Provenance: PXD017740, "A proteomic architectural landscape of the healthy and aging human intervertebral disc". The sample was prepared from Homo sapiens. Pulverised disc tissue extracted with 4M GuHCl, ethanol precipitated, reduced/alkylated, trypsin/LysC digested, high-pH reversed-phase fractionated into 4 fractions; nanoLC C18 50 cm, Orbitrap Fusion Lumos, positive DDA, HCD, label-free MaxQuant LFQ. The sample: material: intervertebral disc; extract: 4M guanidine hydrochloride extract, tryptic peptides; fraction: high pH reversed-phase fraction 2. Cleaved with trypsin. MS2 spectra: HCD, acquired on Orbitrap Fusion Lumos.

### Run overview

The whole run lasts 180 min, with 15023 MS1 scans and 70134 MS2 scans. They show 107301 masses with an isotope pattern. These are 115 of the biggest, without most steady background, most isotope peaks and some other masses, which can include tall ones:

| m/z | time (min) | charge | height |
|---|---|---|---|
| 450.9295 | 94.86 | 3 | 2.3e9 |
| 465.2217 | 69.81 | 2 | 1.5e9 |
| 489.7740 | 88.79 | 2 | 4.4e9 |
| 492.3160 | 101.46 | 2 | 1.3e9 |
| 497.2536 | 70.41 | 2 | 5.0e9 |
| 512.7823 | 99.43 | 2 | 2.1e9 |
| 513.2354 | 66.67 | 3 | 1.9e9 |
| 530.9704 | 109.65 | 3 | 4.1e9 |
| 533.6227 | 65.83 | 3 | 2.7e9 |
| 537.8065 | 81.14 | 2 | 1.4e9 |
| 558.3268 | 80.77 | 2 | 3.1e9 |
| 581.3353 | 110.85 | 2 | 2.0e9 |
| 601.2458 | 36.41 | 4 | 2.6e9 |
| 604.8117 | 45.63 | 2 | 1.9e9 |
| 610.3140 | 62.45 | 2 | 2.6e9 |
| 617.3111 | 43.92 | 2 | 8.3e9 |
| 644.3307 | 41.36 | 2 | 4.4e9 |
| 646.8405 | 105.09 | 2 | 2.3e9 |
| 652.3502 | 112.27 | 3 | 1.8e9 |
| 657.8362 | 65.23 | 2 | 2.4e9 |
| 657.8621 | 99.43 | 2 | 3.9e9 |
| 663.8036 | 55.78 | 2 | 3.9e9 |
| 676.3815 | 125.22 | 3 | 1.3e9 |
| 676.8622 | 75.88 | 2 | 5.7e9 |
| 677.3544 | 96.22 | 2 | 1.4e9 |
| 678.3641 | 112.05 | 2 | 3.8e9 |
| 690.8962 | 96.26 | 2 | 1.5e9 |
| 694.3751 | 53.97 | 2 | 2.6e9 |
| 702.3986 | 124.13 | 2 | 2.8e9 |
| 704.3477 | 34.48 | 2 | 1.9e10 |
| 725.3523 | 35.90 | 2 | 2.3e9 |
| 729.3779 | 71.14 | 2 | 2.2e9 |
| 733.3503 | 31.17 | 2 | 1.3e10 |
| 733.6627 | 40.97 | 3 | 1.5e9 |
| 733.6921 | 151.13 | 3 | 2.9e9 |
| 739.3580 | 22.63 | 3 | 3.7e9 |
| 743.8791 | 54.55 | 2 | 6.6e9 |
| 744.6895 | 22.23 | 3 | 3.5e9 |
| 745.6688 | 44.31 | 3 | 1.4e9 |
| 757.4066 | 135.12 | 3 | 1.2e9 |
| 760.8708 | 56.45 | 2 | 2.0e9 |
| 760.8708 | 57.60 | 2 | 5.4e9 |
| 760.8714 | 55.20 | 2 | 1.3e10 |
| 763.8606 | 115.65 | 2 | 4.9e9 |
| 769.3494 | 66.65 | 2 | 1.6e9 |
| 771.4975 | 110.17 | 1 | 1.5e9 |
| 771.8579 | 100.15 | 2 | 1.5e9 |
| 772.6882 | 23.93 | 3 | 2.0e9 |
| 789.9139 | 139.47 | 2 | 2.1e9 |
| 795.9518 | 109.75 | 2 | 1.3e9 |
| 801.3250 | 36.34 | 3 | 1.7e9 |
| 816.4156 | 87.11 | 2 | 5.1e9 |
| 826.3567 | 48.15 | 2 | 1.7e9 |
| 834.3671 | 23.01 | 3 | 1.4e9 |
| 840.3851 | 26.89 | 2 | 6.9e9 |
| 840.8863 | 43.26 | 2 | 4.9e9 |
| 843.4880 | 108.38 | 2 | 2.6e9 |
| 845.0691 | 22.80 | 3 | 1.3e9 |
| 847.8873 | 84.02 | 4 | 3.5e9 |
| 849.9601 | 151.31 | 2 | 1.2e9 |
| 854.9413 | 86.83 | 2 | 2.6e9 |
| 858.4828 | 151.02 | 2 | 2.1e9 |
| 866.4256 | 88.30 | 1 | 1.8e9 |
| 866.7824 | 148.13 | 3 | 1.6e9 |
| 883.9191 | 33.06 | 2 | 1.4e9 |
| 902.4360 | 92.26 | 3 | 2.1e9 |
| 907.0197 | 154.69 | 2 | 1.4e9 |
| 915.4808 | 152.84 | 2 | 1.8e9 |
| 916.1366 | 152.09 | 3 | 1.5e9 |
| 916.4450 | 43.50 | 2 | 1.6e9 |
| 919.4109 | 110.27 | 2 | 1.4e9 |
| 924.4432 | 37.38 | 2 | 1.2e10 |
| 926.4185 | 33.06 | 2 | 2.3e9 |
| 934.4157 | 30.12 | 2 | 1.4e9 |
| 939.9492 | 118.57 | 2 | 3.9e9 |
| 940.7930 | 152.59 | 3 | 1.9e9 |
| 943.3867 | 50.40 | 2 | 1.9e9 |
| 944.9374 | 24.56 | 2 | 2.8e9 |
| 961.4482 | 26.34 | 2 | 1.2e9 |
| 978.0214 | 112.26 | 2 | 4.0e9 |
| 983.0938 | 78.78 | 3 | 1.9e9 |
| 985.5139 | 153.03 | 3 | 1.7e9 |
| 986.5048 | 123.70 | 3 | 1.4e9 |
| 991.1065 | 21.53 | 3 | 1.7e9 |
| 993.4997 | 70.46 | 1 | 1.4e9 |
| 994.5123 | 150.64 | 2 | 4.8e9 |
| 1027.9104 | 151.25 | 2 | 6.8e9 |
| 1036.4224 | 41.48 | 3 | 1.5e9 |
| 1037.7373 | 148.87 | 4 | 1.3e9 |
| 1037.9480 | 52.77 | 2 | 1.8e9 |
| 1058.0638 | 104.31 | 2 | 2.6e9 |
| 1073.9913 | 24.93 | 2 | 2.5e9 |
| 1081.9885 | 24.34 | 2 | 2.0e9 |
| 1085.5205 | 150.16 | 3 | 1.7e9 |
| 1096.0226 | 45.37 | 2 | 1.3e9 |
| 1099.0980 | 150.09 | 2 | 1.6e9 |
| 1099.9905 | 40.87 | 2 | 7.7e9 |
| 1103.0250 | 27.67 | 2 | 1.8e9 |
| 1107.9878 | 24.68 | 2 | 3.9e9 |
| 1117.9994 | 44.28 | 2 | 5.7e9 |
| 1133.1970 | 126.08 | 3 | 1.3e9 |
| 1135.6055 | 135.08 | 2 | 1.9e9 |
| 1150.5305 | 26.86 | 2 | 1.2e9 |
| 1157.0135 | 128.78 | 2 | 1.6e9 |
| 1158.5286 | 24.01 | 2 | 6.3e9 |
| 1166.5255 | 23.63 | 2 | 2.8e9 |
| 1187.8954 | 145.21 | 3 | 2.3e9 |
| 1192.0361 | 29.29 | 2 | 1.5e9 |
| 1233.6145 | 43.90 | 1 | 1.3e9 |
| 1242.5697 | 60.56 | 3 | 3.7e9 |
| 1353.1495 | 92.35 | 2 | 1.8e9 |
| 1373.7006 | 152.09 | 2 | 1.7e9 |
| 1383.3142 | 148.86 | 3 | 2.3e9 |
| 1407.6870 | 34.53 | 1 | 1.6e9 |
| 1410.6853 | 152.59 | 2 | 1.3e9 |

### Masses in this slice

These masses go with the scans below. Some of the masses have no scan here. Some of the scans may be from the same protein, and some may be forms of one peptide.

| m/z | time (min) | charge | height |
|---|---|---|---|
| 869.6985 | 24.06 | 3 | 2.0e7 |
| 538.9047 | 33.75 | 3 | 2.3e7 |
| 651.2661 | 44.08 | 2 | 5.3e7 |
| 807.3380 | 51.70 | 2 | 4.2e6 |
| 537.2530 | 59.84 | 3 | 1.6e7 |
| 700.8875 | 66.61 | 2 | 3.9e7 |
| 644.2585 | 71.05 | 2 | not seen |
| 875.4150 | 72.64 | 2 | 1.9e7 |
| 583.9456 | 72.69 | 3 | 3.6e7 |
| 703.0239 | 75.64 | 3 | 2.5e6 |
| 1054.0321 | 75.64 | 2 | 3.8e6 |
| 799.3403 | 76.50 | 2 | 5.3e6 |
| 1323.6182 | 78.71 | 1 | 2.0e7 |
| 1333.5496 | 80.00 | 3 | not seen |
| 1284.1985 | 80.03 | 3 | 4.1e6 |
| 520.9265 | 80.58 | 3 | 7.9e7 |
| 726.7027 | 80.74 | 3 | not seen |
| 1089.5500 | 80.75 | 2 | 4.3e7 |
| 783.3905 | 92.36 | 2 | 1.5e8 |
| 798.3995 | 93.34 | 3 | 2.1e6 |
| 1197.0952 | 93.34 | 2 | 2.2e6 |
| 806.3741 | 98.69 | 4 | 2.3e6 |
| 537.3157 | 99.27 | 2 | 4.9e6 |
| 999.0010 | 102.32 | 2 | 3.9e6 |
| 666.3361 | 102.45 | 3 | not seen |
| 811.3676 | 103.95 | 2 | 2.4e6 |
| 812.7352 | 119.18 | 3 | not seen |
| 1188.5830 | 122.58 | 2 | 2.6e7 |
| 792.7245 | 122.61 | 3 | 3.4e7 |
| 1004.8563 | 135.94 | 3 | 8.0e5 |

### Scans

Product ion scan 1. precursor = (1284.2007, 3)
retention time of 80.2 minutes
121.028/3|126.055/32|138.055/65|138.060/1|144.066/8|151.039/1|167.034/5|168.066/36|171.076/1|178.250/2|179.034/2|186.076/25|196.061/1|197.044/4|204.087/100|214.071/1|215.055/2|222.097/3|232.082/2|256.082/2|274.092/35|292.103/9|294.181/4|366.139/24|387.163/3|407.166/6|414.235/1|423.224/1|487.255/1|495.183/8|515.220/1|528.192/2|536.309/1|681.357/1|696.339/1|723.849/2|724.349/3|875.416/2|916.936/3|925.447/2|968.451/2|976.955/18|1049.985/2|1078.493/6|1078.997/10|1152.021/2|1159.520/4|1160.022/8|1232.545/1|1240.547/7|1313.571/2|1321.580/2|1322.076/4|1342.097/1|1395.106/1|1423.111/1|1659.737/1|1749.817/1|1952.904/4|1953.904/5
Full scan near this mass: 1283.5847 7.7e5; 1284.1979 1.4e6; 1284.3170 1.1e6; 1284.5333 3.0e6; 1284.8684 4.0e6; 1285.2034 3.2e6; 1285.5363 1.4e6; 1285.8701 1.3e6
Ion assignments: {"294.181": "y2 +FK", "423.224": "y3 +E", "536.309": "y4 +L", "696.339": "y5 +C[Carbamidomethyl]", "925.447": "y8 +SAA", "387.163": "b3 +DRD", "515.220": "b4 +Q", "138.055": "oxonium HexNAc fragment", "144.066": "oxonium HexNAc fragment", "168.066": "oxonium HexNAc-2H2O", "186.076": "oxonium HexNAc-H2O", "204.087": "oxonium HexNAc", "274.092": "oxonium NeuAc-H2O", "292.103": "oxonium NeuAc", "366.139": "oxonium HexHexNAc", "528.192": "oxonium Hex2HexNAc", "875.416": "Y0 2+", "976.955": "Y1 2+", "1049.985": "Y1+Fuc 2+", "1078.493": "Y2 2+", "1159.520": "Y3 2+", "1240.547": "Y4 2+", "1321.580": "Y5 2+", "1749.817": "Y0", "1952.904": "Y1", "1078.997": "Y2 2+ isotope", "1160.022": "Y3 2+ isotope", "1322.076": "Y5 2+ isotope", "1953.904": "Y1 isotope"}
Candidate: DRDQPN[Glycan:HexNAc5Hex4Fuc1NeuAc1]VSAAC[Carbamidomethyl]LEFK
Estimated probability: 90%

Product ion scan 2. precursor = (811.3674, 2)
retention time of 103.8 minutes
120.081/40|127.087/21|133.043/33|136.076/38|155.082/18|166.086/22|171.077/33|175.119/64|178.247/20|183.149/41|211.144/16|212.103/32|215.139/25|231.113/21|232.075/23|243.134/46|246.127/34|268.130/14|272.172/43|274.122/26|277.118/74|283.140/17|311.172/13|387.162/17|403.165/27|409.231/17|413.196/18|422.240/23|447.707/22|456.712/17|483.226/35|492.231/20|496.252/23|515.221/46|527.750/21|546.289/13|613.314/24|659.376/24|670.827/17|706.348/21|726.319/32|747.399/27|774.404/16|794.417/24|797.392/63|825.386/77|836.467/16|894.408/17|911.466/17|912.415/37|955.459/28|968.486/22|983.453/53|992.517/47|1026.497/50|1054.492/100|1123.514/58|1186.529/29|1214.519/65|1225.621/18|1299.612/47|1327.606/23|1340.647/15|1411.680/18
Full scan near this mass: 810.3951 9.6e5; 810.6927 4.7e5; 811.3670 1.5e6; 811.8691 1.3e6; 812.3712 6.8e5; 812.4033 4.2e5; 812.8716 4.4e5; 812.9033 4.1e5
Ion assignments: {"166.086": "y1 +F", "387.162": "b3 +DRD", "515.221": "b4 +Q", "726.319": "b6 +PN", "825.386": "b7 +V", "413.196": "b7 2+", "912.415": "b8 +S", "456.712": "b8 2+", "983.453": "b9 +A", "492.231": "b9 2+", "1054.492": "b10 +A", "527.750": "b10 2+", "1214.519": "b11 +C[Carbamidomethyl]", "1327.606": "b12 +L", "277.118": "y2-H2O", "894.408": "b8-H2O", "447.707": "b8-H2O 2+", "483.226": "b9-H2O 2+", "797.392": "a7", "955.459": "a9", "1026.497": "a10", "1186.529": "a11", "1299.612": "a12", "311.172": "PNV internal", "403.165": "C[Carbamidomethyl]LE internal", "120.081": "immonium F", "133.043": "immonium C(cam)"}
Candidate: DRDQPNVSAAC[Carbamidomethyl]LEF
Estimated probability: 99%

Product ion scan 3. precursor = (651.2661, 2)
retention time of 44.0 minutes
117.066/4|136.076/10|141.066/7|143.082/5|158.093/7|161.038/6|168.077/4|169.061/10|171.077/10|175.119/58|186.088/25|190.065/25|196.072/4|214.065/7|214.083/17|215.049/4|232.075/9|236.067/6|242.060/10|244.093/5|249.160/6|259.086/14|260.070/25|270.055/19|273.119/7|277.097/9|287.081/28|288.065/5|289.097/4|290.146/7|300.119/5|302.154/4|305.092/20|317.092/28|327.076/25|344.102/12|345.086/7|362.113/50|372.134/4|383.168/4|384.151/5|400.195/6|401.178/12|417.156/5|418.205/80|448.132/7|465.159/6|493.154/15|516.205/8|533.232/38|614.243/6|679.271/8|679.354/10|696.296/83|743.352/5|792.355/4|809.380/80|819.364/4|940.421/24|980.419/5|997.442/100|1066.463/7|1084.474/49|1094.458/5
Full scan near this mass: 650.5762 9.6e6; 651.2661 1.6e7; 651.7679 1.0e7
Ion assignments: {"175.119": "y1 +R", "290.146": "y2 +D", "418.205": "y3 +Q", "533.232": "y4 +D", "696.296": "y5 +Y", "809.380": "y6 +L", "940.421": "y7 +M", "997.442": "y8 +G", "1084.474": "y9 +S", "305.092": "b2 +[Carbamidomethyl]-C[Carbamidomethyl]S", "362.113": "b3 +G", "493.154": "b4 +M", "158.093": "y1-NH3", "273.119": "y2-NH3", "400.195": "y3-H2O", "401.178": "y3-NH3", "516.205": "y4-NH3", "679.271": "y5-NH3", "792.355": "y6-NH3", "980.419": "y8-NH3", "1066.463": "y9-H2O", "287.081": "b2-H2O", "344.102": "b3-H2O", "190.065": "a1", "277.097": "a2", "465.159": "a4", "244.093": "DQ internal", "302.154": "GML internal", "136.076": "immonium Y"}
Candidate: [Carbamidomethyl]-C[Carbamidomethyl]SGMLYDQDR
Estimated probability: 75%

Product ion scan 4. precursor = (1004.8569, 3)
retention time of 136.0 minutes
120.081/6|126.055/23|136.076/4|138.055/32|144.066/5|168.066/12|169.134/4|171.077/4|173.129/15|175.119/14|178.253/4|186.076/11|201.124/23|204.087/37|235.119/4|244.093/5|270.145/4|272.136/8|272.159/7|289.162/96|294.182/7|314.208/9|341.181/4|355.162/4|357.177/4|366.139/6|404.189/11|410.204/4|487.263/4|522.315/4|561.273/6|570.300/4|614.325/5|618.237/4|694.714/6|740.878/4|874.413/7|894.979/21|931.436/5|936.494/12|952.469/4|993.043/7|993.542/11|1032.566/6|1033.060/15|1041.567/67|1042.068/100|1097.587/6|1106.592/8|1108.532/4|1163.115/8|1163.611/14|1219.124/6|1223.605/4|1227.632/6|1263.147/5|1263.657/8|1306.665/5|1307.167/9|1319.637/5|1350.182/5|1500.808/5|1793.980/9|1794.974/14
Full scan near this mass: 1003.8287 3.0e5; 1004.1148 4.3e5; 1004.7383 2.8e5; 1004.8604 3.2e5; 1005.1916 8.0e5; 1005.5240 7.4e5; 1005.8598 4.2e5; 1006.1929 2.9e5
Ion assignments: {"175.119": "y1 +R", "289.162": "y2 +N", "404.189": "y3 +N[Deamidated]", "614.325": "y5 +PI", "936.494": "y8 +PPQ", "894.979": "y15 2+", "993.043": "y17 2+ +PV", "1041.567": "y18 2+ +P", "1163.115": "y20 2+ +NE", "1227.632": "y21 2+ +E", "1263.147": "y22 2+ +A", "1306.665": "y23 2+ +S", "1350.182": "y24 2+ +S", "201.124": "b2 +SL", "314.208": "b3 +L", "931.436": "b9", "272.136": "y2-NH3", "1032.566": "y18-H2O 2+", "1033.060": "y18-NH3 2+", "1219.124": "y21-NH3 2+", "173.129": "a2", "244.093": "EN internal", "294.182": "PPV internal", "993.542": "y17 2+ isotope", "1042.068": "y18 2+ isotope", "1163.611": "y20 2+ isotope", "1263.657": "y22 2+ isotope", "1307.167": "y23 2+ isotope"}
Candidate: SLLSSAENEPPVPLVSNWRPPQPIN[Deamidated]NR
Estimated probability: 98%

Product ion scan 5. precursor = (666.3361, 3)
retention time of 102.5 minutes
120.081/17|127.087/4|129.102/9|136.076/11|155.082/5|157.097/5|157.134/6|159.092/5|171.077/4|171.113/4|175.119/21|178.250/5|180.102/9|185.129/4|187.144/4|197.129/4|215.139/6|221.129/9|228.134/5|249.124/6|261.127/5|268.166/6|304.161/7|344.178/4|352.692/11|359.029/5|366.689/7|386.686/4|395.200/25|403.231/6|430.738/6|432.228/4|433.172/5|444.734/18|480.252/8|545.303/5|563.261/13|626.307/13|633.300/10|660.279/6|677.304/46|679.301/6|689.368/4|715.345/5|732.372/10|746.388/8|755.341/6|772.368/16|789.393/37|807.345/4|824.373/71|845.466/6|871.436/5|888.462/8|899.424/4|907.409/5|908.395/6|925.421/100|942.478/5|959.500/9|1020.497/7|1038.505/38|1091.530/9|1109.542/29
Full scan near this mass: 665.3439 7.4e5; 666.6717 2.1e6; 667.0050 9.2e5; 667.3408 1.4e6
Ion assignments: {"175.119": "y1 +R", "304.161": "y2 +E", "403.231": "y3 +V", "563.261": "y4 +C[Carbamidomethyl]", "677.304": "y5 +N", "824.373": "y6 +F", "925.421": "y7 +T", "1038.505": "y8 +L", "1109.542": "y9 +A", "157.097": "b1 +[Carbamyl]-I", "432.228": "b3 +M[Oxidation]K", "633.300": "b5 +SN", "732.372": "b6 +V", "366.689": "b6 2+", "789.393": "b7 +G", "395.200": "b7 2+", "888.462": "b8 +V", "444.734": "b8 2+", "959.500": "b9 +A", "480.252": "b9 2+", "660.279": "y5-NH3", "807.345": "y6-NH3", "907.409": "y7-H2O", "908.395": "y7-NH3", "1020.497": "y8-H2O", "1091.530": "y9-H2O", "715.345": "b6-NH3", "772.368": "b7-NH3", "386.686": "b7-NH3 2+", "871.436": "b8-NH3", "942.478": "b9-NH3", "129.102": "a1", "157.134": "AL-CO internal", "171.113": "VA internal", "185.129": "AL internal", "187.144": "LT-CO internal", "197.129": "LT-H2O internal", "215.139": "LT internal", "221.129": "TF-CO internal", "228.134": "GVA internal", "249.124": "TF internal", "120.081": "immonium F"}
Candidate: [Carbamyl]-IM[Oxidation]KSNVGVALTFNC[Carbamidomethyl]VER
Estimated probability: 60%
Runners-up: IM[Oxidation]K[Carbamyl]SNVGVALTFNC[Carbamidomethyl]VER [30%]
Localization is not certain.

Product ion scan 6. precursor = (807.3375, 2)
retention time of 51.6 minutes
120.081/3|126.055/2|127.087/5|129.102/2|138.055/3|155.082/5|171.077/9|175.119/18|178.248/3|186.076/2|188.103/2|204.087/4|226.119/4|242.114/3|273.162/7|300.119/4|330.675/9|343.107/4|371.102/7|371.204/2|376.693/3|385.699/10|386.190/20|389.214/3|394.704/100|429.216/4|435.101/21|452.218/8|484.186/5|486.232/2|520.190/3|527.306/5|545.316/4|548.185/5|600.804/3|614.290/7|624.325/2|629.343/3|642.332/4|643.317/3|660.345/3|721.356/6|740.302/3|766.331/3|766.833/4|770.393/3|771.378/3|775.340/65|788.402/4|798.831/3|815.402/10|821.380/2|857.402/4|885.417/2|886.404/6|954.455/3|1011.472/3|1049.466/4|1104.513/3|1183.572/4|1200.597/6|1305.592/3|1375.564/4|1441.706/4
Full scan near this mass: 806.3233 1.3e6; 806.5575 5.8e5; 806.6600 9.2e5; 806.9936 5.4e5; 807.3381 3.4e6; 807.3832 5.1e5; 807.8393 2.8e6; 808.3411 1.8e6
Ion assignments: {"175.119": "y1 +R", "389.214": "y3 +VD", "545.316": "y4 +R", "660.345": "y5 +D", "788.402": "y6 +Q", "394.704": "y6 2+", "452.218": "y7 2+ +D", "435.101": "b4", "548.185": "b5 +L", "371.204": "y3-H2O", "527.306": "y4-H2O", "642.332": "y5-H2O", "643.317": "y5-NH3", "770.393": "y6-H2O", "771.378": "y6-NH3", "385.699": "y6-H2O 2+", "386.190": "y6-NH3 2+", "885.417": "y7-H2O", "886.404": "y7-NH3", "1049.466": "y8-NH3", "371.102": "b4-CH4SO", "484.186": "b5-CH4SO", "1375.564": "b12-CH4SO", "520.190": "a5", "775.340": "p-CH4SO 2+", "798.831": "p-NH3 2+", "486.232": "DRVD internal"}
Candidate: C[Pyro-carbamidomethyl]SGM[Oxidation]LYDQDRVDR
Estimated probability: 70%

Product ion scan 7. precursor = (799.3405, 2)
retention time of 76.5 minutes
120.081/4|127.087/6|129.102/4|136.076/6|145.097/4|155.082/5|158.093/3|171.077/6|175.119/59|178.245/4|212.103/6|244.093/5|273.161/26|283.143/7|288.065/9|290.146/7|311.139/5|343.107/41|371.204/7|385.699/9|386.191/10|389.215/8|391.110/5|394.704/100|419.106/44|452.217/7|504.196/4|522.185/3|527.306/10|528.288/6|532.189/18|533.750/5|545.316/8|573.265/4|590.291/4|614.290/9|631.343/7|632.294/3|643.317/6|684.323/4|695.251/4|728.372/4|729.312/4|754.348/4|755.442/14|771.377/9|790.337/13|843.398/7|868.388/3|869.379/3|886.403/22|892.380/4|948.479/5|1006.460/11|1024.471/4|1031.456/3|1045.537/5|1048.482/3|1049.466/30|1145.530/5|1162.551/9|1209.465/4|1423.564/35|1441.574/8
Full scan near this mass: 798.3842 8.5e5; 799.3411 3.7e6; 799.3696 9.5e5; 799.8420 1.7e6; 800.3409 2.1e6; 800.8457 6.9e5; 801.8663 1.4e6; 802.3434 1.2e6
Ion assignments: {"175.119": "y1 +R", "290.146": "y2 +D", "389.215": "y3 +V", "545.316": "y4 +R", "394.704": "y6 2+ +QD", "452.217": "y7 2+ +D", "533.750": "y8 2+ +Y", "590.291": "y9 2+ +L", "684.323": "y11 2+ +GM", "288.065": "b3 +C[Pyro-carbamidomethyl]SG", "419.106": "b4 +M", "532.189": "b5 +L", "695.251": "b6 +Y", "1209.465": "b10", "1423.564": "b12 +VD", "158.093": "y1-NH3", "371.204": "y3-H2O", "527.306": "y4-H2O", "528.288": "y4-NH3", "643.317": "y5-NH3", "771.377": "y6-NH3", "385.699": "y6-H2O 2+", "386.191": "y6-NH3 2+", "886.403": "y7-NH3", "1048.482": "y8-H2O", "1049.466": "y8-NH3", "1162.551": "y9-NH3", "391.110": "a4", "504.196": "a5", "790.337": "p-H2O 2+", "244.093": "DQ internal", "522.185": "YDQD internal", "136.076": "immonium Y"}
Candidate: C[Pyro-carbamidomethyl]SGMLYDQDRVDR
Estimated probability: 75%

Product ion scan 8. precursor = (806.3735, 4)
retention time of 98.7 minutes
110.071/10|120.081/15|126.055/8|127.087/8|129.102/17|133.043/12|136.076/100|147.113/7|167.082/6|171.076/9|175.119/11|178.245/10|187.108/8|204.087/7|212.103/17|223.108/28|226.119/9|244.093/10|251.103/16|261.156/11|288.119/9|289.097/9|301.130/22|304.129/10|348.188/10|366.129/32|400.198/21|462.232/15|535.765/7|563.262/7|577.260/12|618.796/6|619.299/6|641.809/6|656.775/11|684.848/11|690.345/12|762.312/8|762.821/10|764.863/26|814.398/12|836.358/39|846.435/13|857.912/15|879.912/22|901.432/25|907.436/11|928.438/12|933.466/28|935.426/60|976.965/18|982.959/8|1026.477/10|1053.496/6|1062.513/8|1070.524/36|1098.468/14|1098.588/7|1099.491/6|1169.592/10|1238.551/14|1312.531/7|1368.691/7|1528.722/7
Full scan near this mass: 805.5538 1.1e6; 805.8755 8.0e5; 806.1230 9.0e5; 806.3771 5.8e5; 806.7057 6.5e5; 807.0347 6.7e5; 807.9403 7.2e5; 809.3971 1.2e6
Ion assignments: {"147.113": "y1 +K", "261.156": "y3 +GG", "348.188": "y4 +S", "462.232": "y5 +N", "577.260": "y6 +D", "690.345": "y7 +L", "846.435": "y9 +GV", "933.466": "y10 +S", "1070.524": "y11 +H", "535.765": "y11 2+", "1169.592": "y12 +V", "1368.691": "y15 +GAA", "684.848": "y15 2+", "1528.722": "y16 +C[Carbamidomethyl]", "764.863": "y16 2+", "814.398": "y17 2+ +V", "857.912": "y18 2+ +S", "901.432": "y19 2+ +S", "982.959": "y20 2+ +Y", "1026.477": "y21 2+ +S", "301.130": "b2 +YH", "400.198": "b3 +V", "563.262": "b4 +Y", "836.358": "b7 +GTD", "935.426": "b8 +V", "129.102": "y1-H2O", "187.108": "y2-NH3", "223.108": "y5-NH3 2+", "1053.496": "y11-NH3", "1238.551": "b11-H2O", "907.436": "a8", "251.103": "SY internal", "289.097": "C[Carbamidomethyl]GA internal", "110.071": "immonium H", "133.043": "immonium C(cam)", "136.076": "immonium Y"}
Candidate: YHVYGTDVYASYSSVC[Carbamidomethyl]GAAVHSGVLDNSGGK picked at isotope +2
Estimated probability: 99%

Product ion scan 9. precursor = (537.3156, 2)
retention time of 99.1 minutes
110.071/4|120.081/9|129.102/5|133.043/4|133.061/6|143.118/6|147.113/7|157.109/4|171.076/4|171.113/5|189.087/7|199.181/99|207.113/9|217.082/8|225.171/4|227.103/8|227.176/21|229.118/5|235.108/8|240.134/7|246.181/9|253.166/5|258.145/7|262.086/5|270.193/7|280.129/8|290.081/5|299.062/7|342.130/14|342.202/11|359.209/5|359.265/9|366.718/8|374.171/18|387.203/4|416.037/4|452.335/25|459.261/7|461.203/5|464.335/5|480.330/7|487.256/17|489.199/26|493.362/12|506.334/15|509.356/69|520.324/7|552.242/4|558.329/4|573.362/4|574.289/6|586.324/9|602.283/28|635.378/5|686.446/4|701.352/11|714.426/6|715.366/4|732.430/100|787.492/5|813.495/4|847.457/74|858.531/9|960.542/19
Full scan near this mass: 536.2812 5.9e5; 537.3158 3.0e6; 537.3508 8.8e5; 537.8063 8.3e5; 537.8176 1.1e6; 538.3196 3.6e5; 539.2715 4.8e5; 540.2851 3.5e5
Ion assignments: {"147.113": "y1 +K", "246.181": "y2 +V", "359.265": "y3 +I", "506.334": "y4 +F", "635.378": "y5 +E", "732.430": "y6 +P", "366.718": "y6 2+", "847.457": "y7 +D", "960.542": "y8 +I", "227.176": "b2 +II", "342.202": "b3 +D", "715.366": "b6 +PEF", "129.102": "y1-H2O", "714.426": "y6-H2O", "199.181": "a2", "227.103": "PE internal", "229.118": "ID internal", "342.130": "DPE internal", "374.171": "PEF internal", "487.256": "PEFI internal", "489.199": "DPEF internal", "586.324": "PEFIV internal", "120.081": "immonium F"}
Candidate: IIDPEFIVK
Estimated probability: 99%

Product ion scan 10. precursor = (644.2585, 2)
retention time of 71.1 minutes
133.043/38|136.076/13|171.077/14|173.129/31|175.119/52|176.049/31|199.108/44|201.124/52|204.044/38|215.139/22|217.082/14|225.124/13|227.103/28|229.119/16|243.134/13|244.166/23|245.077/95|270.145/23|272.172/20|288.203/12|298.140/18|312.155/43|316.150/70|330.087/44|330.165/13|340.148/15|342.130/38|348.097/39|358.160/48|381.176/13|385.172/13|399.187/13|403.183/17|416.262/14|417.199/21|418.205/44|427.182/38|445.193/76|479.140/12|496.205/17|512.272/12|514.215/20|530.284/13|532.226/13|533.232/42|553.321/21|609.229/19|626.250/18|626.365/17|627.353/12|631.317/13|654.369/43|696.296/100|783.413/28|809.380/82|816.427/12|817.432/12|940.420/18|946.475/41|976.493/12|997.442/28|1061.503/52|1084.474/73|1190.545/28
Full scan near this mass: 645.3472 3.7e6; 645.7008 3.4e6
Ion assignments: {"175.119": "y1 +R", "418.205": "y3 +QD", "533.232": "y4 +D", "696.296": "y5 +Y", "809.380": "y6 +L", "940.420": "y7 +M", "997.442": "y8 +G", "1084.474": "y9 +S", "204.044": "b1 +[Carbamyl]-C[Carbamidomethyl]", "348.097": "b3 +SG", "479.140": "b4 +M", "330.087": "b3-H2O", "176.049": "a1", "133.043": "immonium C(cam)", "136.076": "immonium Y"}
Candidate: [Carbamyl]-C[Carbamidomethyl]SGMLYDQDR
Estimated probability: 90%

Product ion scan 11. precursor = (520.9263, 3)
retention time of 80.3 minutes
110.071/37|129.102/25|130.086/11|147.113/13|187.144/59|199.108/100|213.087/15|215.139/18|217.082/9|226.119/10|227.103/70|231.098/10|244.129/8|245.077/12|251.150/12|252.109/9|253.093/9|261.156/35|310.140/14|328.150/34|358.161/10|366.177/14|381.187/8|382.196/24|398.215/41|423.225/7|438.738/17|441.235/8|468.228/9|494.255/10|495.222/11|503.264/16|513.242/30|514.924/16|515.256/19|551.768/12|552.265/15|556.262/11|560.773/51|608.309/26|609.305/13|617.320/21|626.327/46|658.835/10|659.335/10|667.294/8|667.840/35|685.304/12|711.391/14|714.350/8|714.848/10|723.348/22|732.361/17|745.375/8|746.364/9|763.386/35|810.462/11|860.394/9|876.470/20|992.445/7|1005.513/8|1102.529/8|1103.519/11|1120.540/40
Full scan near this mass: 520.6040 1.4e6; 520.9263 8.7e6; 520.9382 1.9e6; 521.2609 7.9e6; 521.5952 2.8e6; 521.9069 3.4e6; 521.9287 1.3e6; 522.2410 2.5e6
Ion assignments: none made
Candidate: not identified

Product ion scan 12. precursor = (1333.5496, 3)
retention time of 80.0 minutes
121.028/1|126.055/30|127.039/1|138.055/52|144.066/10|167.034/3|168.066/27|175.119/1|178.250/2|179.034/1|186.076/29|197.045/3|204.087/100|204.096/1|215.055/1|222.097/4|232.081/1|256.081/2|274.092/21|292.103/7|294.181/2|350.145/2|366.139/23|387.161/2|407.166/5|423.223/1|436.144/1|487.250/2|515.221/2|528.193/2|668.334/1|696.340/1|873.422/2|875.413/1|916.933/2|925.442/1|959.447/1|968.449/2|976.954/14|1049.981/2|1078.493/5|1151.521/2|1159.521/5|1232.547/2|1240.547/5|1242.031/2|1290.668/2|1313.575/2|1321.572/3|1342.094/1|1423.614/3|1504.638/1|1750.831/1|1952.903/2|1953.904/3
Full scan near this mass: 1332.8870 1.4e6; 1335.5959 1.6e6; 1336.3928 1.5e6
Ion assignments: {"294.181": "y2 +FK", "423.223": "y3 +E", "696.340": "y5 +C[Carbamidomethyl]L", "925.442": "y8 +SAA", "387.161": "b3 +DRD", "515.221": "b4 +Q", "138.055": "oxonium HexNAc fragment", "144.066": "oxonium HexNAc fragment", "168.066": "oxonium HexNAc-2H2O", "186.076": "oxonium HexNAc-H2O", "204.087": "oxonium HexNAc", "274.092": "oxonium NeuAc-H2O", "292.103": "oxonium NeuAc", "366.139": "oxonium HexHexNAc", "528.193": "oxonium Hex2HexNAc", "875.413": "Y0 2+", "976.954": "Y1 2+", "1049.981": "Y1+Fuc 2+", "1078.493": "Y2 2+", "1151.521": "Y2+Fuc 2+", "1159.521": "Y3 2+", "1240.547": "Y4 2+", "1321.572": "Y5 2+", "1952.903": "Y1", "1953.904": "Y1 isotope"}
Candidate: DRDQPNVSAAC[Carbamidomethyl]LEFK plus an N-glycan near 2247 Da; its composition is open, taking the precursor as the M+2 isotope peak
Estimated probability: 90%

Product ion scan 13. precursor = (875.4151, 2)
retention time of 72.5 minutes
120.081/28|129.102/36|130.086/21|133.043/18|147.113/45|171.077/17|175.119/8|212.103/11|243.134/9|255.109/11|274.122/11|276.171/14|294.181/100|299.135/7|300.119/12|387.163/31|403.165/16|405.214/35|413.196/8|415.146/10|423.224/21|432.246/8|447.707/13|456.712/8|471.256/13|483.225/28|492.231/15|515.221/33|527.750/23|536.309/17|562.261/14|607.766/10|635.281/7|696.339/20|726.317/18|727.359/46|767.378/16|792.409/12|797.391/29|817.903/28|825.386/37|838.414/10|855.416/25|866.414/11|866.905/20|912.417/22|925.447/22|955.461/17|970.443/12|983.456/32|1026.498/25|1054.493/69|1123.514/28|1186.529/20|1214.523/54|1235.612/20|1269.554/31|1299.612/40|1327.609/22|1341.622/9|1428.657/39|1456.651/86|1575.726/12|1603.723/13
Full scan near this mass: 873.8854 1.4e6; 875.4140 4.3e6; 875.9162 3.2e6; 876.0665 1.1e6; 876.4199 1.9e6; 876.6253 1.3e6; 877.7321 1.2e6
Compared with scan 2, the neutral mass is about 128.10 Da heavier. Shared peaks include that scan's b8, b8 2+, b9, b9 2+, b10, b10 2+, b11 and b12. Shifted by that mass: that scan's y1 to 294.181 (y2 here).
Ion assignments: {"147.113": "y1 +K", "294.181": "y2 +F", "423.224": "y3 +E", "536.309": "y4 +L", "696.339": "y5 +C[Carbamidomethyl]", "767.378": "y6 +A", "838.414": "y7 +A", "925.447": "y8 +S", "1235.612": "y11 +PNV", "817.903": "y14 2+ +RDQ", "387.163": "b3 +DRD", "515.221": "b4 +Q", "726.317": "b6 +PN", "825.386": "b7 +V", "413.196": "b7 2+", "912.417": "b8 +S", "456.712": "b8 2+", "983.456": "b9 +A", "492.231": "b9 2+", "1054.493": "b10 +A", "527.750": "b10 2+", "1214.523": "b11 +C[Carbamidomethyl]", "607.766": "b11 2+", "1327.609": "b12 +L", "1456.651": "b13 +E", "1603.723": "b14 +F", "129.102": "y1-H2O", "130.086": "y1-NH3", "276.171": "y2-H2O", "405.214": "y3-H2O", "255.109": "b2-NH3", "447.707": "b8-H2O 2+", "483.225": "b9-H2O 2+", "797.391": "a7", "955.461": "a9", "1026.498": "a10", "1186.529": "a11", "1299.612": "a12", "1428.657": "a13", "1575.726": "a14", "866.414": "p-H2O 2+", "866.905": "p-NH3 2+", "212.103": "PN internal", "243.134": "LE internal", "274.122": "C[Carbamidomethyl]L internal", "403.165": "C[Carbamidomethyl]LE internal", "120.081": "immonium F", "133.043": "immonium C(cam)"}
Candidate: DRDQPNVSAAC[Carbamidomethyl]LEFK
Estimated probability: 99%

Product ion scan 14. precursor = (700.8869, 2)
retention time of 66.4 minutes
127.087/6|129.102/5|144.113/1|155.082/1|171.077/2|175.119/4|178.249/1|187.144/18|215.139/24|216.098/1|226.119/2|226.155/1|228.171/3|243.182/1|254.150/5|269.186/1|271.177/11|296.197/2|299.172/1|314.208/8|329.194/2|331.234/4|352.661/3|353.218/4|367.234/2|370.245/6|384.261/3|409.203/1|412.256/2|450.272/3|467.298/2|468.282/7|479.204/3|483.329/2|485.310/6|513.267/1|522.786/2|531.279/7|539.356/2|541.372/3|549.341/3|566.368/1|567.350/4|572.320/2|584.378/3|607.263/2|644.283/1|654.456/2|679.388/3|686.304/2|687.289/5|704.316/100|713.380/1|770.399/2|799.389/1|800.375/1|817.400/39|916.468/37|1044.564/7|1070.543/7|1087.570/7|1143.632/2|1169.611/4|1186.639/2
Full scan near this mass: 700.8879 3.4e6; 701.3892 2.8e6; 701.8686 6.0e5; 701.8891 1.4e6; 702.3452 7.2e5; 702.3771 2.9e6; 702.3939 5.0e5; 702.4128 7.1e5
Ion assignments: {"175.119": "y1 +R", "479.204": "y4 +GSC[Carbamidomethyl]", "607.263": "y5 +Q", "704.316": "y6 +P", "352.661": "y6 2+", "817.400": "y7 +I", "409.203": "y7 2+", "916.468": "y8 +V", "1087.570": "y9 +K[Carbamyl]", "1186.639": "y10 +V", "215.139": "b2 +TL", "314.208": "b3 +V", "485.310": "b4 +K[Carbamyl]", "584.378": "b5 +V", "686.304": "y6-H2O", "687.289": "y6-NH3", "799.389": "y7-H2O", "800.375": "y7-NH3", "1070.543": "y9-NH3", "1169.611": "y10-NH3", "296.197": "b3-H2O", "467.298": "b4-H2O", "468.282": "b4-NH3", "566.368": "b5-H2O", "567.350": "b5-NH3", "187.144": "a2", "226.119": "PQ internal", "243.182": "VK[Carbamyl]-CO internal", "271.177": "VK[Carbamyl] internal", "370.245": "VK[Carbamyl]V internal", "384.261": "LVK[Carbamyl] internal", "483.329": "LVK[Carbamyl]V internal"}
Candidate: TLVK[Carbamyl]VIPQGSC[Carbamidomethyl]R
Estimated probability: 90%

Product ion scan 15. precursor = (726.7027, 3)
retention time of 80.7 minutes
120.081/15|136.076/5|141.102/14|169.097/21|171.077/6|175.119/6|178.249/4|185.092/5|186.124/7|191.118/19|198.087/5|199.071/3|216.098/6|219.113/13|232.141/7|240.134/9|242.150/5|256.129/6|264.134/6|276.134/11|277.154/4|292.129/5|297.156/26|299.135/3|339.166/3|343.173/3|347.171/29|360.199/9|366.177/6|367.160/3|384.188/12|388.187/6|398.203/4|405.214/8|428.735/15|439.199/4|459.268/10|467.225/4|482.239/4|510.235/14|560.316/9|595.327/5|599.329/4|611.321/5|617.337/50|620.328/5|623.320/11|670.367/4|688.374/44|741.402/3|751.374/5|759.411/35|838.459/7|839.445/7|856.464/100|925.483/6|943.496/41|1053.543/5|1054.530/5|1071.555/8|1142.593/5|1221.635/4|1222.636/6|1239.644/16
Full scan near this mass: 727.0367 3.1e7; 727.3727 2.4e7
Ion assignments: {"175.119": "y1 +R", "232.141": "y2 +G", "360.199": "y3 +Q", "459.268": "y4 +V", "560.316": "y5 +T", "617.337": "y6 +G", "688.374": "y7 +A", "759.411": "y8 +A", "856.464": "y9 +P", "428.735": "y9 2+", "943.496": "y10 +S", "1071.555": "y11 +Q", "1142.593": "y12 +A", "1239.644": "y13 +P", "620.328": "y13 2+", "219.113": "b2 +AF", "347.171": "b3 +Q", "510.235": "b4 +Y", "623.320": "b5 +L", "751.374": "b6 +Q", "343.173": "y3-NH3", "599.329": "y6-H2O", "670.367": "y7-H2O", "741.402": "y8-H2O", "838.459": "y9-H2O", "839.445": "y9-NH3", "925.483": "y10-H2O", "1053.543": "y11-H2O", "1054.530": "y11-NH3", "1221.635": "y13-H2O", "611.321": "y13-H2O 2+", "191.118": "a2", "482.239": "a4", "595.327": "a5", "141.102": "PA-CO internal", "169.097": "PA internal", "185.092": "SP internal", "198.087": "QS-H2O internal", "216.098": "QS internal", "240.134": "PAA internal", "242.150": "LQ internal", "256.129": "SPA internal", "264.134": "QY-CO internal", "276.134": "FQ internal", "277.154": "YL internal", "292.129": "QY internal", "297.156": "PAQ internal", "384.188": "PAQS internal", "398.203": "TPAQ internal", "405.214": "QYL internal", "439.199": "FQY internal", "120.081": "immonium F", "136.076": "immonium Y", "1222.636": "y13-H2O isotope"}
Candidate: AFQYLQSTPAQSPAAGTVQGR
Estimated probability: 99%

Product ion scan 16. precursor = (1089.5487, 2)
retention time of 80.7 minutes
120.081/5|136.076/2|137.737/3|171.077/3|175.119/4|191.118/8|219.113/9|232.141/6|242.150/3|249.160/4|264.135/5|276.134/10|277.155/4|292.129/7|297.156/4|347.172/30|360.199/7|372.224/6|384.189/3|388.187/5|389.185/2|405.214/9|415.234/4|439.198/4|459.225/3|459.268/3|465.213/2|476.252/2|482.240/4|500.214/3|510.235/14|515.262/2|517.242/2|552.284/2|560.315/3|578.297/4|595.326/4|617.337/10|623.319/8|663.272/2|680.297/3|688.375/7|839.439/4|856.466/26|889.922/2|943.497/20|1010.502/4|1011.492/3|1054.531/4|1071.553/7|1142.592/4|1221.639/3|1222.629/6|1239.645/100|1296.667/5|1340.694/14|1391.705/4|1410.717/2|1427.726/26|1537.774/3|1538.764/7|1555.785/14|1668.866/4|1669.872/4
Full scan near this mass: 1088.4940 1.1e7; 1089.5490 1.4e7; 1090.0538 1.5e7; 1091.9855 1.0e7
The same neutral mass as scan 15, at another charge and at about the same time. Recurring here: scan 15's y5, y6, y7, y9, y10, y11, y12 and y13.
Ion assignments: {"175.119": "y1 +R", "232.141": "y2 +G", "360.199": "y3 +Q", "459.268": "y4 +V", "560.315": "y5 +T", "617.337": "y6 +G", "688.375": "y7 +A", "856.466": "y9 +PA", "943.497": "y10 +S", "1071.553": "y11 +Q", "1142.592": "y12 +A", "1239.645": "y13 +P", "1340.694": "y14 +T", "1427.726": "y15 +S", "1555.785": "y16 +Q", "1668.866": "y17 +L", "219.113": "b2 +AF", "347.172": "b3 +Q", "510.235": "b4 +Y", "623.319": "b5 +L", "839.439": "y9-NH3", "1054.531": "y11-NH3", "1221.639": "y13-H2O", "1222.629": "y13-NH3", "1537.774": "y16-H2O", "1538.764": "y16-NH3", "191.118": "a2", "482.240": "a4", "595.326": "a5", "242.150": "LQ internal", "249.160": "YL-CO internal", "264.135": "QY-CO internal", "276.134": "FQ internal", "277.155": "YL internal", "292.129": "QY internal", "297.156": "PAQ internal", "384.189": "PAQS internal", "405.214": "QYL internal", "439.198": "FQY internal", "552.284": "FQYL internal", "120.081": "immonium F", "136.076": "immonium Y", "1669.872": "y17 isotope"}
Candidate: AFQYLQSTPAQSPAAGTVQGR
Estimated probability: 99%

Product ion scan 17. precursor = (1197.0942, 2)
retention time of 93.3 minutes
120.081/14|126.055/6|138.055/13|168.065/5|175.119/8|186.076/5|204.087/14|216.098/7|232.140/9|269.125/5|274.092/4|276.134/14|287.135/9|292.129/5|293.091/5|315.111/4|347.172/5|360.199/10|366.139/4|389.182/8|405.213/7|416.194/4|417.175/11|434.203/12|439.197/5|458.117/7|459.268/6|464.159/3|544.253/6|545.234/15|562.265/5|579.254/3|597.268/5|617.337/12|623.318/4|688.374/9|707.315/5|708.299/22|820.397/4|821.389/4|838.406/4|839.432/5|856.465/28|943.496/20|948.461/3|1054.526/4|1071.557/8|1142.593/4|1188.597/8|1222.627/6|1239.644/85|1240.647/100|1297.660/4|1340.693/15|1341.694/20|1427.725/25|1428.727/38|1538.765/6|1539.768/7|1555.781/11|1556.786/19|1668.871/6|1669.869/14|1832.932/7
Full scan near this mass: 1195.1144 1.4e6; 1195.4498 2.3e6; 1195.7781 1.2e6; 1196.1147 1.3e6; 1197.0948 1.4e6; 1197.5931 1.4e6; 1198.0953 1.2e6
Against scan 15, the neutral mass is about 215.09 Da heavier. Shared peaks include that scan's y4, y6, y7, y9, y10, y11, y12 and y13. Shifted by that mass: scan 15's b2 to 434.203 (b4 here), b3 to 562.265 (b5 here), b5 to 838.406 (b7 here).
Ion assignments: {"175.119": "y1 +R", "232.140": "y2 +G", "360.199": "y3 +Q", "459.268": "y4 +V", "617.337": "y6 +GT", "688.374": "y7 +A", "856.465": "y9 +PA", "943.496": "y10 +S", "1071.557": "y11 +Q", "1142.593": "y12 +A", "1239.644": "y13 +P", "1340.693": "y14 +T", "1427.725": "y15 +S", "1555.781": "y16 +Q", "1668.871": "y17 +L", "216.098": "b2 +QS", "287.135": "b3 +A", "434.203": "b4 +F", "562.265": "b5 +Q", "838.406": "b7 +YL", "839.432": "y9-NH3", "1054.526": "y11-NH3", "1222.627": "y13-NH3", "1538.765": "y16-NH3", "269.125": "b3-H2O", "416.194": "b4-H2O", "417.175": "b4-NH3", "544.253": "b5-H2O", "545.234": "b5-NH3", "707.315": "b6-H2O", "708.299": "b6-NH3", "820.397": "b7-H2O", "821.389": "b7-NH3", "948.461": "b8-H2O", "276.134": "FQ internal", "292.129": "QY internal", "347.172": "AFQ internal", "405.213": "QYL internal", "439.197": "FQY internal", "120.081": "immonium F", "1240.647": "y13 isotope", "1341.694": "y14 isotope", "1428.727": "y15 isotope", "1539.768": "y16-NH3 isotope", "1556.786": "y16 isotope"}
Candidate: QSAFQYLQSTPAQSPAAGTVQGR
Estimated probability: 99%

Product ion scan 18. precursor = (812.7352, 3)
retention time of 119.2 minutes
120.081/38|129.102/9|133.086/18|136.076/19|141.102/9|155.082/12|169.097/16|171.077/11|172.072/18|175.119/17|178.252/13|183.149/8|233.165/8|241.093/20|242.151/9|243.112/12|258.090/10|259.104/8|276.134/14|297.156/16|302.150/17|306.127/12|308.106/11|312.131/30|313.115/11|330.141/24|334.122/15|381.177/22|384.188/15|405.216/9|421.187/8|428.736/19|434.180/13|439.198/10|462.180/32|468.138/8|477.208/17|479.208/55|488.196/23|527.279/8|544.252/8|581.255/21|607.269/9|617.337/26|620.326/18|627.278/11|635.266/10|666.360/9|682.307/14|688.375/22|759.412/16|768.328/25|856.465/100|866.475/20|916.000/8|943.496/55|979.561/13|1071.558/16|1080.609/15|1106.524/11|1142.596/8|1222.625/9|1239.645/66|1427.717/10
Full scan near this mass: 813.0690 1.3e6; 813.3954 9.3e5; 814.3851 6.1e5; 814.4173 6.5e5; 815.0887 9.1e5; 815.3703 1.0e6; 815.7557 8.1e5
Compared with scan 17, this peptide measures about 43.01 Da heavier. Recurring here: that scan's y6, y7, y9, y10, y11, y12, y13 and y15. Shifted by that mass: that scan's b2 to 259.104, b3 to 330.141, b4 to 477.208.
Ion assignments: {"175.119": "y1 +R", "617.337": "y6", "688.375": "y7 +A", "759.412": "y8 +A", "856.465": "y9 +P", "428.736": "y9 2+", "943.496": "y10 +S", "1071.558": "y11 +Q", "1142.596": "y12 +A", "1239.645": "y13 +P", "620.326": "y13 2+", "1427.717": "y15 +ST", "172.072": "b1 +[Carbamyl]-Q", "259.104": "b2 +S", "330.141": "b3 +A", "477.208": "b4 +F", "768.328": "b6 +QY", "527.279": "y11-H2O 2+", "1222.625": "y13-NH3", "241.093": "b2-H2O", "312.131": "b3-H2O", "313.115": "b3-NH3", "302.150": "a3", "141.102": "PA-CO internal", "169.097": "PA internal", "242.151": "LQ internal", "276.134": "FQ internal", "297.156": "PAQ internal", "384.188": "PAQS internal", "405.216": "QYL internal", "439.198": "FQY internal", "120.081": "immonium F", "136.076": "immonium Y"}
Candidate: [Carbamyl]-QSAFQYLQSTPAQSPAAGTVQGR
Estimated probability: 90%

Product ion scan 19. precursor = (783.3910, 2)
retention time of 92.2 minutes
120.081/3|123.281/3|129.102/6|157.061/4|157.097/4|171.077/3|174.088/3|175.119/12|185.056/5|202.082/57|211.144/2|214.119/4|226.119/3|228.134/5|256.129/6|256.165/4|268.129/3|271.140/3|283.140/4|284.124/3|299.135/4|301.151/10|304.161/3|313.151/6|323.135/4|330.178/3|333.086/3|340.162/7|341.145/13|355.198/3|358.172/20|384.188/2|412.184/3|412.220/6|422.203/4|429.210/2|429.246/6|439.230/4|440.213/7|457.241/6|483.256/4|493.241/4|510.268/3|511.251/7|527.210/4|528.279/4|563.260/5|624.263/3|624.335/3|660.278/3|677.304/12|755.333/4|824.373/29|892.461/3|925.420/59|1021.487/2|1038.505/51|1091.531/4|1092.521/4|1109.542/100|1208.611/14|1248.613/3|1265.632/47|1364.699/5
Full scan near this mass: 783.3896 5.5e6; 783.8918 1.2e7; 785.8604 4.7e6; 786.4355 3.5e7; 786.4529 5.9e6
Ion assignments: {"175.119": "y1 +R", "304.161": "y2 +E", "563.260": "y4 +C[Carbamidomethyl]V", "677.304": "y5 +N", "824.373": "y6 +F", "925.420": "y7 +T", "1038.505": "y8 +L", "1109.542": "y9 +A", "1208.611": "y10 +V", "1265.632": "y11 +G", "1364.699": "y12 +V", "202.082": "b2 +SN", "301.151": "b3 +V", "358.172": "b4 +G", "457.241": "b5 +V", "528.279": "b6 +A", "660.278": "y5-NH3", "1021.487": "y8-NH3", "1091.531": "y9-H2O", "1092.521": "y9-NH3", "1248.613": "y11-NH3", "185.056": "b2-NH3", "283.140": "b3-H2O", "284.124": "b3-NH3", "340.162": "b4-H2O", "341.145": "b4-NH3", "439.230": "b5-H2O", "440.213": "b5-NH3", "510.268": "b6-H2O", "511.251": "b6-NH3", "624.335": "b7-NH3", "174.088": "a2", "330.178": "a4", "429.246": "a5", "129.102": "VG-CO internal", "157.097": "VG internal", "214.119": "NV internal", "228.134": "GVA internal", "256.165": "VGV internal", "271.140": "NVG internal", "120.081": "immonium F"}
Candidate: SNVGVALTFNC[Carbamidomethyl]VER
Estimated probability: 99%

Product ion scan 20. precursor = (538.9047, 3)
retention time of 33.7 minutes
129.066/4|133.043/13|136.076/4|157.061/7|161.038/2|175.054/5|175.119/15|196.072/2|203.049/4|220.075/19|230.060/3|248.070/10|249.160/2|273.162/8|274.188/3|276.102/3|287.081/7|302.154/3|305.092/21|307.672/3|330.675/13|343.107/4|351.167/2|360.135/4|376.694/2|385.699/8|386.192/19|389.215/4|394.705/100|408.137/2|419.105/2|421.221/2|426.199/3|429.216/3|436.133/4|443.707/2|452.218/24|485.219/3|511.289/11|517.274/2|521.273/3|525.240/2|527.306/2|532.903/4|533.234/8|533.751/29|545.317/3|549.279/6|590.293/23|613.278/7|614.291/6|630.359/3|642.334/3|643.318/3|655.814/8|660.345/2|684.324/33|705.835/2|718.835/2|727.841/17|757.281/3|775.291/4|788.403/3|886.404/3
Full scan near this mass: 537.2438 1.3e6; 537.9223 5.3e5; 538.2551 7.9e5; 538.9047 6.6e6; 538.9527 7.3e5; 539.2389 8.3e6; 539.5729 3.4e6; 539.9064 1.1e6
Ion assignments: {"175.119": "y1 +R", "389.215": "y3 +VD", "545.317": "y4 +R", "273.162": "y4 2+", "660.345": "y5 +D", "330.675": "y5 2+", "788.403": "y6 +Q", "394.705": "y6 2+", "452.218": "y7 2+ +D", "533.751": "y8 2+ +Y", "590.293": "y9 2+ +L", "655.814": "y10 2+ +M", "684.324": "y11 2+ +G", "727.841": "y12 2+ +S", "248.070": "b2 +C[Carbamidomethyl]S", "305.092": "b3 +G", "436.133": "b4 +M", "527.306": "y4-H2O", "642.334": "y5-H2O", "643.318": "y5-NH3", "385.699": "y6-H2O 2+", "386.192": "y6-NH3 2+", "886.404": "y7-NH3", "443.707": "y7-NH3 2+", "525.240": "y8-NH3 2+", "718.835": "y12-H2O 2+", "230.060": "b2-H2O", "287.081": "b3-H2O", "133.043": "a1", "220.075": "a2", "408.137": "a4", "532.903": "p-H2O 3+", "533.234": "p-NH3 3+", "276.102": "SGM internal", "302.154": "GML internal", "136.076": "immonium Y"}
Candidate: C[Carbamidomethyl]SGMLYDQDRVDR
Estimated probability: 99%

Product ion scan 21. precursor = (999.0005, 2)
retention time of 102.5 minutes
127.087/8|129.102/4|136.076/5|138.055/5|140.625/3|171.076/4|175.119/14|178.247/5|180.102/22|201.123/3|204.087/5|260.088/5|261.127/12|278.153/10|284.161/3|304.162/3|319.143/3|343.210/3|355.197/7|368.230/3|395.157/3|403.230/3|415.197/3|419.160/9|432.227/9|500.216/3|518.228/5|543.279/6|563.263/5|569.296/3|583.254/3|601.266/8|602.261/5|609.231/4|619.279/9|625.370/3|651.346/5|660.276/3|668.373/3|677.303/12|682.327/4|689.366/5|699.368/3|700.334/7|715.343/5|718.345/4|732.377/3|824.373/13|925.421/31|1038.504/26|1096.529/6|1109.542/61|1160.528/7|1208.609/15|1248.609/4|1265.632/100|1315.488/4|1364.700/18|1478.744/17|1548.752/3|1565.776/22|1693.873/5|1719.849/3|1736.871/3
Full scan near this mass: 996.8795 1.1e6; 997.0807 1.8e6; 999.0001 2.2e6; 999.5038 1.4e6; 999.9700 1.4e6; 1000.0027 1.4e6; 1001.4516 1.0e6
Against scan 19, the neutral mass is about 431.22 Da heavier. The peaks in common include scan 19's y5, y6, y7, y8, y9, y10, y11 and y12. Shifted by that mass: scan 19's b3 to 732.377 (b6 here).
Ion assignments: {"175.119": "y1 +R", "304.162": "y2 +E", "403.230": "y3 +V", "563.263": "y4 +C[Carbamidomethyl]", "677.303": "y5 +N", "824.373": "y6 +F", "925.421": "y7 +T", "1038.504": "y8 +L", "1109.542": "y9 +A", "1208.609": "y10 +V", "1265.632": "y11 +G", "1364.700": "y12 +V", "1478.744": "y13 +N", "1565.776": "y14 +S", "1736.871": "y15 +K[Carbamyl]", "261.127": "b2 +IM[Oxidation]", "432.227": "b3 +K[Carbamyl]", "732.377": "b6 +SNV", "660.276": "y5-NH3", "1248.609": "y11-NH3", "1548.752": "y14-NH3", "1719.849": "y15-NH3", "368.230": "b3-CH4SO", "415.197": "b3-NH3", "668.373": "b6-CH4SO", "715.343": "b6-NH3", "319.143": "M[Oxidation]K[Carbamyl] internal"}
Candidate: IM[Oxidation]K[Carbamyl]SNVGVALTFNC[Carbamidomethyl]VER
Estimated probability: 90%

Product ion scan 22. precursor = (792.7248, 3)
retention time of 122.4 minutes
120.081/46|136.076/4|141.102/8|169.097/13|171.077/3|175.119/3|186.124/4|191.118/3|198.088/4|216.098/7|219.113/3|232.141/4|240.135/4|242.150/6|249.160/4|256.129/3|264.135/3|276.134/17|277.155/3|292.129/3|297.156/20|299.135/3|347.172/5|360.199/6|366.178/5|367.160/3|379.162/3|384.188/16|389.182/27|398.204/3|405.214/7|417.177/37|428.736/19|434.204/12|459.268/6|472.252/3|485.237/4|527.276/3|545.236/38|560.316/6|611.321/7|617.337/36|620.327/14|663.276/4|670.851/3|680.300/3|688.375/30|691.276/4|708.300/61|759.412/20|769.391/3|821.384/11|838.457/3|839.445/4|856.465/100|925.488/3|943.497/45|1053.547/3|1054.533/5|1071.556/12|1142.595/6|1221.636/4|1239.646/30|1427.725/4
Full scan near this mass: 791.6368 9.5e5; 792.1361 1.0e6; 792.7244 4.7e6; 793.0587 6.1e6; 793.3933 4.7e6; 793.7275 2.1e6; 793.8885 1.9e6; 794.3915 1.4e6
Compared with scan 17, the neutral mass is about 17.02 Da lighter. Shared peaks include scan 17's y6, y7, y9, y10, y11, y12, y13 and y15. Shifted by that mass: scan 17's b4 to 417.177, b5 to 545.236, b7 to 821.384.
Ion assignments: {"175.119": "y1 +R", "232.141": "y2 +G", "360.199": "y3 +Q", "459.268": "y4 +V", "560.316": "y5 +T", "617.337": "y6 +G", "688.375": "y7 +A", "759.412": "y8 +A", "856.465": "y9 +P", "428.736": "y9 2+", "943.497": "y10 +S", "472.252": "y10 2+", "1071.556": "y11 +Q", "1142.595": "y12 +A", "1239.646": "y13 +P", "620.327": "y13 2+", "670.851": "y14 2+ +T", "1427.725": "y15 +S", "417.177": "b4", "545.236": "b5 +Q", "708.300": "b6 +Y", "821.384": "b7 +L", "838.457": "y9-H2O", "839.445": "y9-NH3", "925.488": "y10-H2O", "1053.547": "y11-H2O", "1054.533": "y11-NH3", "527.276": "y11-H2O 2+", "1221.636": "y13-H2O", "611.321": "y13-H2O 2+", "769.391": "y16-H2O 2+", "691.276": "b6-NH3", "171.077": "a2", "389.182": "a4", "680.300": "a6", "141.102": "PA-CO internal", "169.097": "PA internal", "191.118": "AF-CO internal", "198.088": "QS-H2O internal", "216.098": "QS internal", "219.113": "AF internal", "240.135": "PAA internal", "242.150": "LQ internal", "249.160": "YL-CO internal", "256.129": "SPA internal", "264.135": "QY-CO internal", "276.134": "FQ internal", "277.155": "YL internal", "292.129": "QY internal", "297.156": "PAQ internal", "347.172": "AFQ internal", "384.188": "PAQS internal", "398.204": "TPAQ internal", "405.214": "QYL internal", "434.204": "SAFQ internal", "120.081": "immonium F", "136.076": "immonium Y"}
Candidate: [Gln->pyro-Glu]-QSAFQYLQSTPAQSPAAGTVQGR
Estimated probability: 99%

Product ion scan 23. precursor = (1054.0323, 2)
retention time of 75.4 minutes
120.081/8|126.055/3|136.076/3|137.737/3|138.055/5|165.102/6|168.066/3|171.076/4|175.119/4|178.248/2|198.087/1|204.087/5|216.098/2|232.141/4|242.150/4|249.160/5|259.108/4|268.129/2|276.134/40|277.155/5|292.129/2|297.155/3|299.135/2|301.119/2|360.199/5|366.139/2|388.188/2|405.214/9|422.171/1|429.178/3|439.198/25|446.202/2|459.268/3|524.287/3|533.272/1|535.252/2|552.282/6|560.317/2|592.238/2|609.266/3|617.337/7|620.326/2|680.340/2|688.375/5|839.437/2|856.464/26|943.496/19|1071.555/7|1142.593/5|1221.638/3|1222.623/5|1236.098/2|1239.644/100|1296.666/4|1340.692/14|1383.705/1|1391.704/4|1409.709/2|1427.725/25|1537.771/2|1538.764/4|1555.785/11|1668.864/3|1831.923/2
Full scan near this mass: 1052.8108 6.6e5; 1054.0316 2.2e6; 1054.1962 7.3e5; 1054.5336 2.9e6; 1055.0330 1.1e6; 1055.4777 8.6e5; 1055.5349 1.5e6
Compared with scan 16, this peptide measures about 71.03 Da lighter. The peaks in common include that scan's y10, y11, y12, y13, y14, y15, y16 and y17. Shifted by that mass: that scan's b3 to 276.134 (b2 here), b4 to 439.198 (b3 here), b5 to 552.282 (b4 here).
Ion assignments: {"175.119": "y1 +R", "232.141": "y2 +G", "360.199": "y3 +Q", "459.268": "y4 +V", "560.317": "y5 +T", "617.337": "y6 +G", "688.375": "y7 +A", "856.464": "y9 +PA", "943.496": "y10 +S", "1071.555": "y11 +Q", "1142.593": "y12 +A", "1239.644": "y13 +P", "620.326": "y13 2+", "1340.692": "y14 +T", "1427.725": "y15 +S", "1555.785": "y16 +Q", "1668.864": "y17 +L", "1831.923": "y18 +Y", "276.134": "b2 +FQ", "439.198": "b3 +Y", "552.282": "b4 +L", "680.340": "b5 +Q", "839.437": "y9-NH3", "1221.638": "y13-H2O", "1222.623": "y13-NH3", "1409.709": "y15-H2O", "1537.771": "y16-H2O", "1538.764": "y16-NH3", "259.108": "b2-NH3", "422.171": "b3-NH3", "535.252": "b4-NH3", "524.287": "a4", "198.087": "QS-H2O internal", "216.098": "QS internal", "242.150": "LQ internal", "249.160": "YL-CO internal", "277.155": "YL internal", "292.129": "QY internal", "297.155": "PAQ internal", "405.214": "QYL internal", "533.272": "QYLQ internal", "120.081": "immonium F", "136.076": "immonium Y"}
Candidate: FQYLQSTPAQSPAAGTVQGR
Estimated probability: 99%

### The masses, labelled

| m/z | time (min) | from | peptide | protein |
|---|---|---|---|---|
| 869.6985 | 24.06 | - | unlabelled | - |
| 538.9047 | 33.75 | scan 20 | C[Carbamidomethyl]SGMLYDQDRVDR | CILP |
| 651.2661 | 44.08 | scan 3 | [Carbamidomethyl]-C[Carbamidomethyl]SGMLYDQDR (uncertain) | CILP, if the peptide is right |
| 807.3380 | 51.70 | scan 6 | C[Pyro-carbamidomethyl]SGM[Oxidation]LYDQDRVDR (uncertain) | CILP, if the peptide is right |
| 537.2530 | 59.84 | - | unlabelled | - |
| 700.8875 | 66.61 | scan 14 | TLVK[Carbamyl]VIPQGSC[Carbamidomethyl]R | CILP |
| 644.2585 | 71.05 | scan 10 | [Carbamyl]-C[Carbamidomethyl]SGMLYDQDR | CILP |
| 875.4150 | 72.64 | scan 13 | DRDQPNVSAAC[Carbamidomethyl]LEFK | CILP |
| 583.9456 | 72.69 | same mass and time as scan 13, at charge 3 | DRDQPNVSAAC[Carbamidomethyl]LEFK | CILP |
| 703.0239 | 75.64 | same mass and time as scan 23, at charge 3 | FQYLQSTPAQSPAAGTVQGR | CILP |
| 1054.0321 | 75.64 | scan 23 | FQYLQSTPAQSPAAGTVQGR | CILP |
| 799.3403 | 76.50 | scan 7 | C[Pyro-carbamidomethyl]SGMLYDQDRVDR (uncertain) | CILP, if the peptide is right |
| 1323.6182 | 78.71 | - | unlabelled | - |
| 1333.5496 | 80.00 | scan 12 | DRDQPNVSAAC[Carbamidomethyl]LEFK plus an N-glycan near 2247 Da; its composition is open, taking the precursor as the M+2 isotope peak | CILP |
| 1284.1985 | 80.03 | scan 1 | DRDQPN[Glycan:HexNAc5Hex4Fuc1NeuAc1]VSAAC[Carbamidomethyl]LEFK | CILP |
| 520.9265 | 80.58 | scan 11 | unlabelled | - |
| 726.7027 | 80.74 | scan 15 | AFQYLQSTPAQSPAAGTVQGR | CILP |
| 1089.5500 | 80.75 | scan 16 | AFQYLQSTPAQSPAAGTVQGR | CILP |
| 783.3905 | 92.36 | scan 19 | SNVGVALTFNC[Carbamidomethyl]VER | CILP |
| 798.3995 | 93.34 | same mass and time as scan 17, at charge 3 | QSAFQYLQSTPAQSPAAGTVQGR | CILP |
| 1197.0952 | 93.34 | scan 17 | QSAFQYLQSTPAQSPAAGTVQGR | CILP |
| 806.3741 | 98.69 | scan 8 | YHVYGTDVYASYSSVC[Carbamidomethyl]GAAVHSGVLDNSGGK picked at isotope +2 | VIT |
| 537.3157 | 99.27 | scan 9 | IIDPEFIVK | VIT |
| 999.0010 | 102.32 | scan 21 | IM[Oxidation]K[Carbamyl]SNVGVALTFNC[Carbamidomethyl]VER | CILP |
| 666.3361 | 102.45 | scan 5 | [Carbamyl]-IM[Oxidation]KSNVGVALTFNC[Carbamidomethyl]VER (site uncertain) | CILP |
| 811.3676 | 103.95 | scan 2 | DRDQPNVSAAC[Carbamidomethyl]LEF | CILP |
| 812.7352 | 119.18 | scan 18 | [Carbamyl]-QSAFQYLQSTPAQSPAAGTVQGR | CILP |
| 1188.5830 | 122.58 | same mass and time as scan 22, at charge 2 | [Gln->pyro-Glu]-QSAFQYLQSTPAQSPAAGTVQGR | CILP |
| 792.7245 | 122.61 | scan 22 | [Gln->pyro-Glu]-QSAFQYLQSTPAQSPAAGTVQGR | CILP |
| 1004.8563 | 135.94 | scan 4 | SLLSSAENEPPVPLVSNWRPPQPIN[Deamidated]NR | CA3 |

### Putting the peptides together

- Scans 1, 2, 5, 10, 12, 13, 14, 15, 16, 17, 18, 19, 20, 21, 22 and 23: 10 peptides of Cartilage intermediate layer protein 1 (CILP, O75339). These scans cover residues 995-1034, 1106-1122 and 1127-1149 of its 1184 residues. Scans 3, 6 and 7 may belong here too.
- Scans 8 and 9: 2 peptides of Vitrin (VIT, Q6UXI7). These scans cover residues 53-61 and 71-101 of its 678 residues.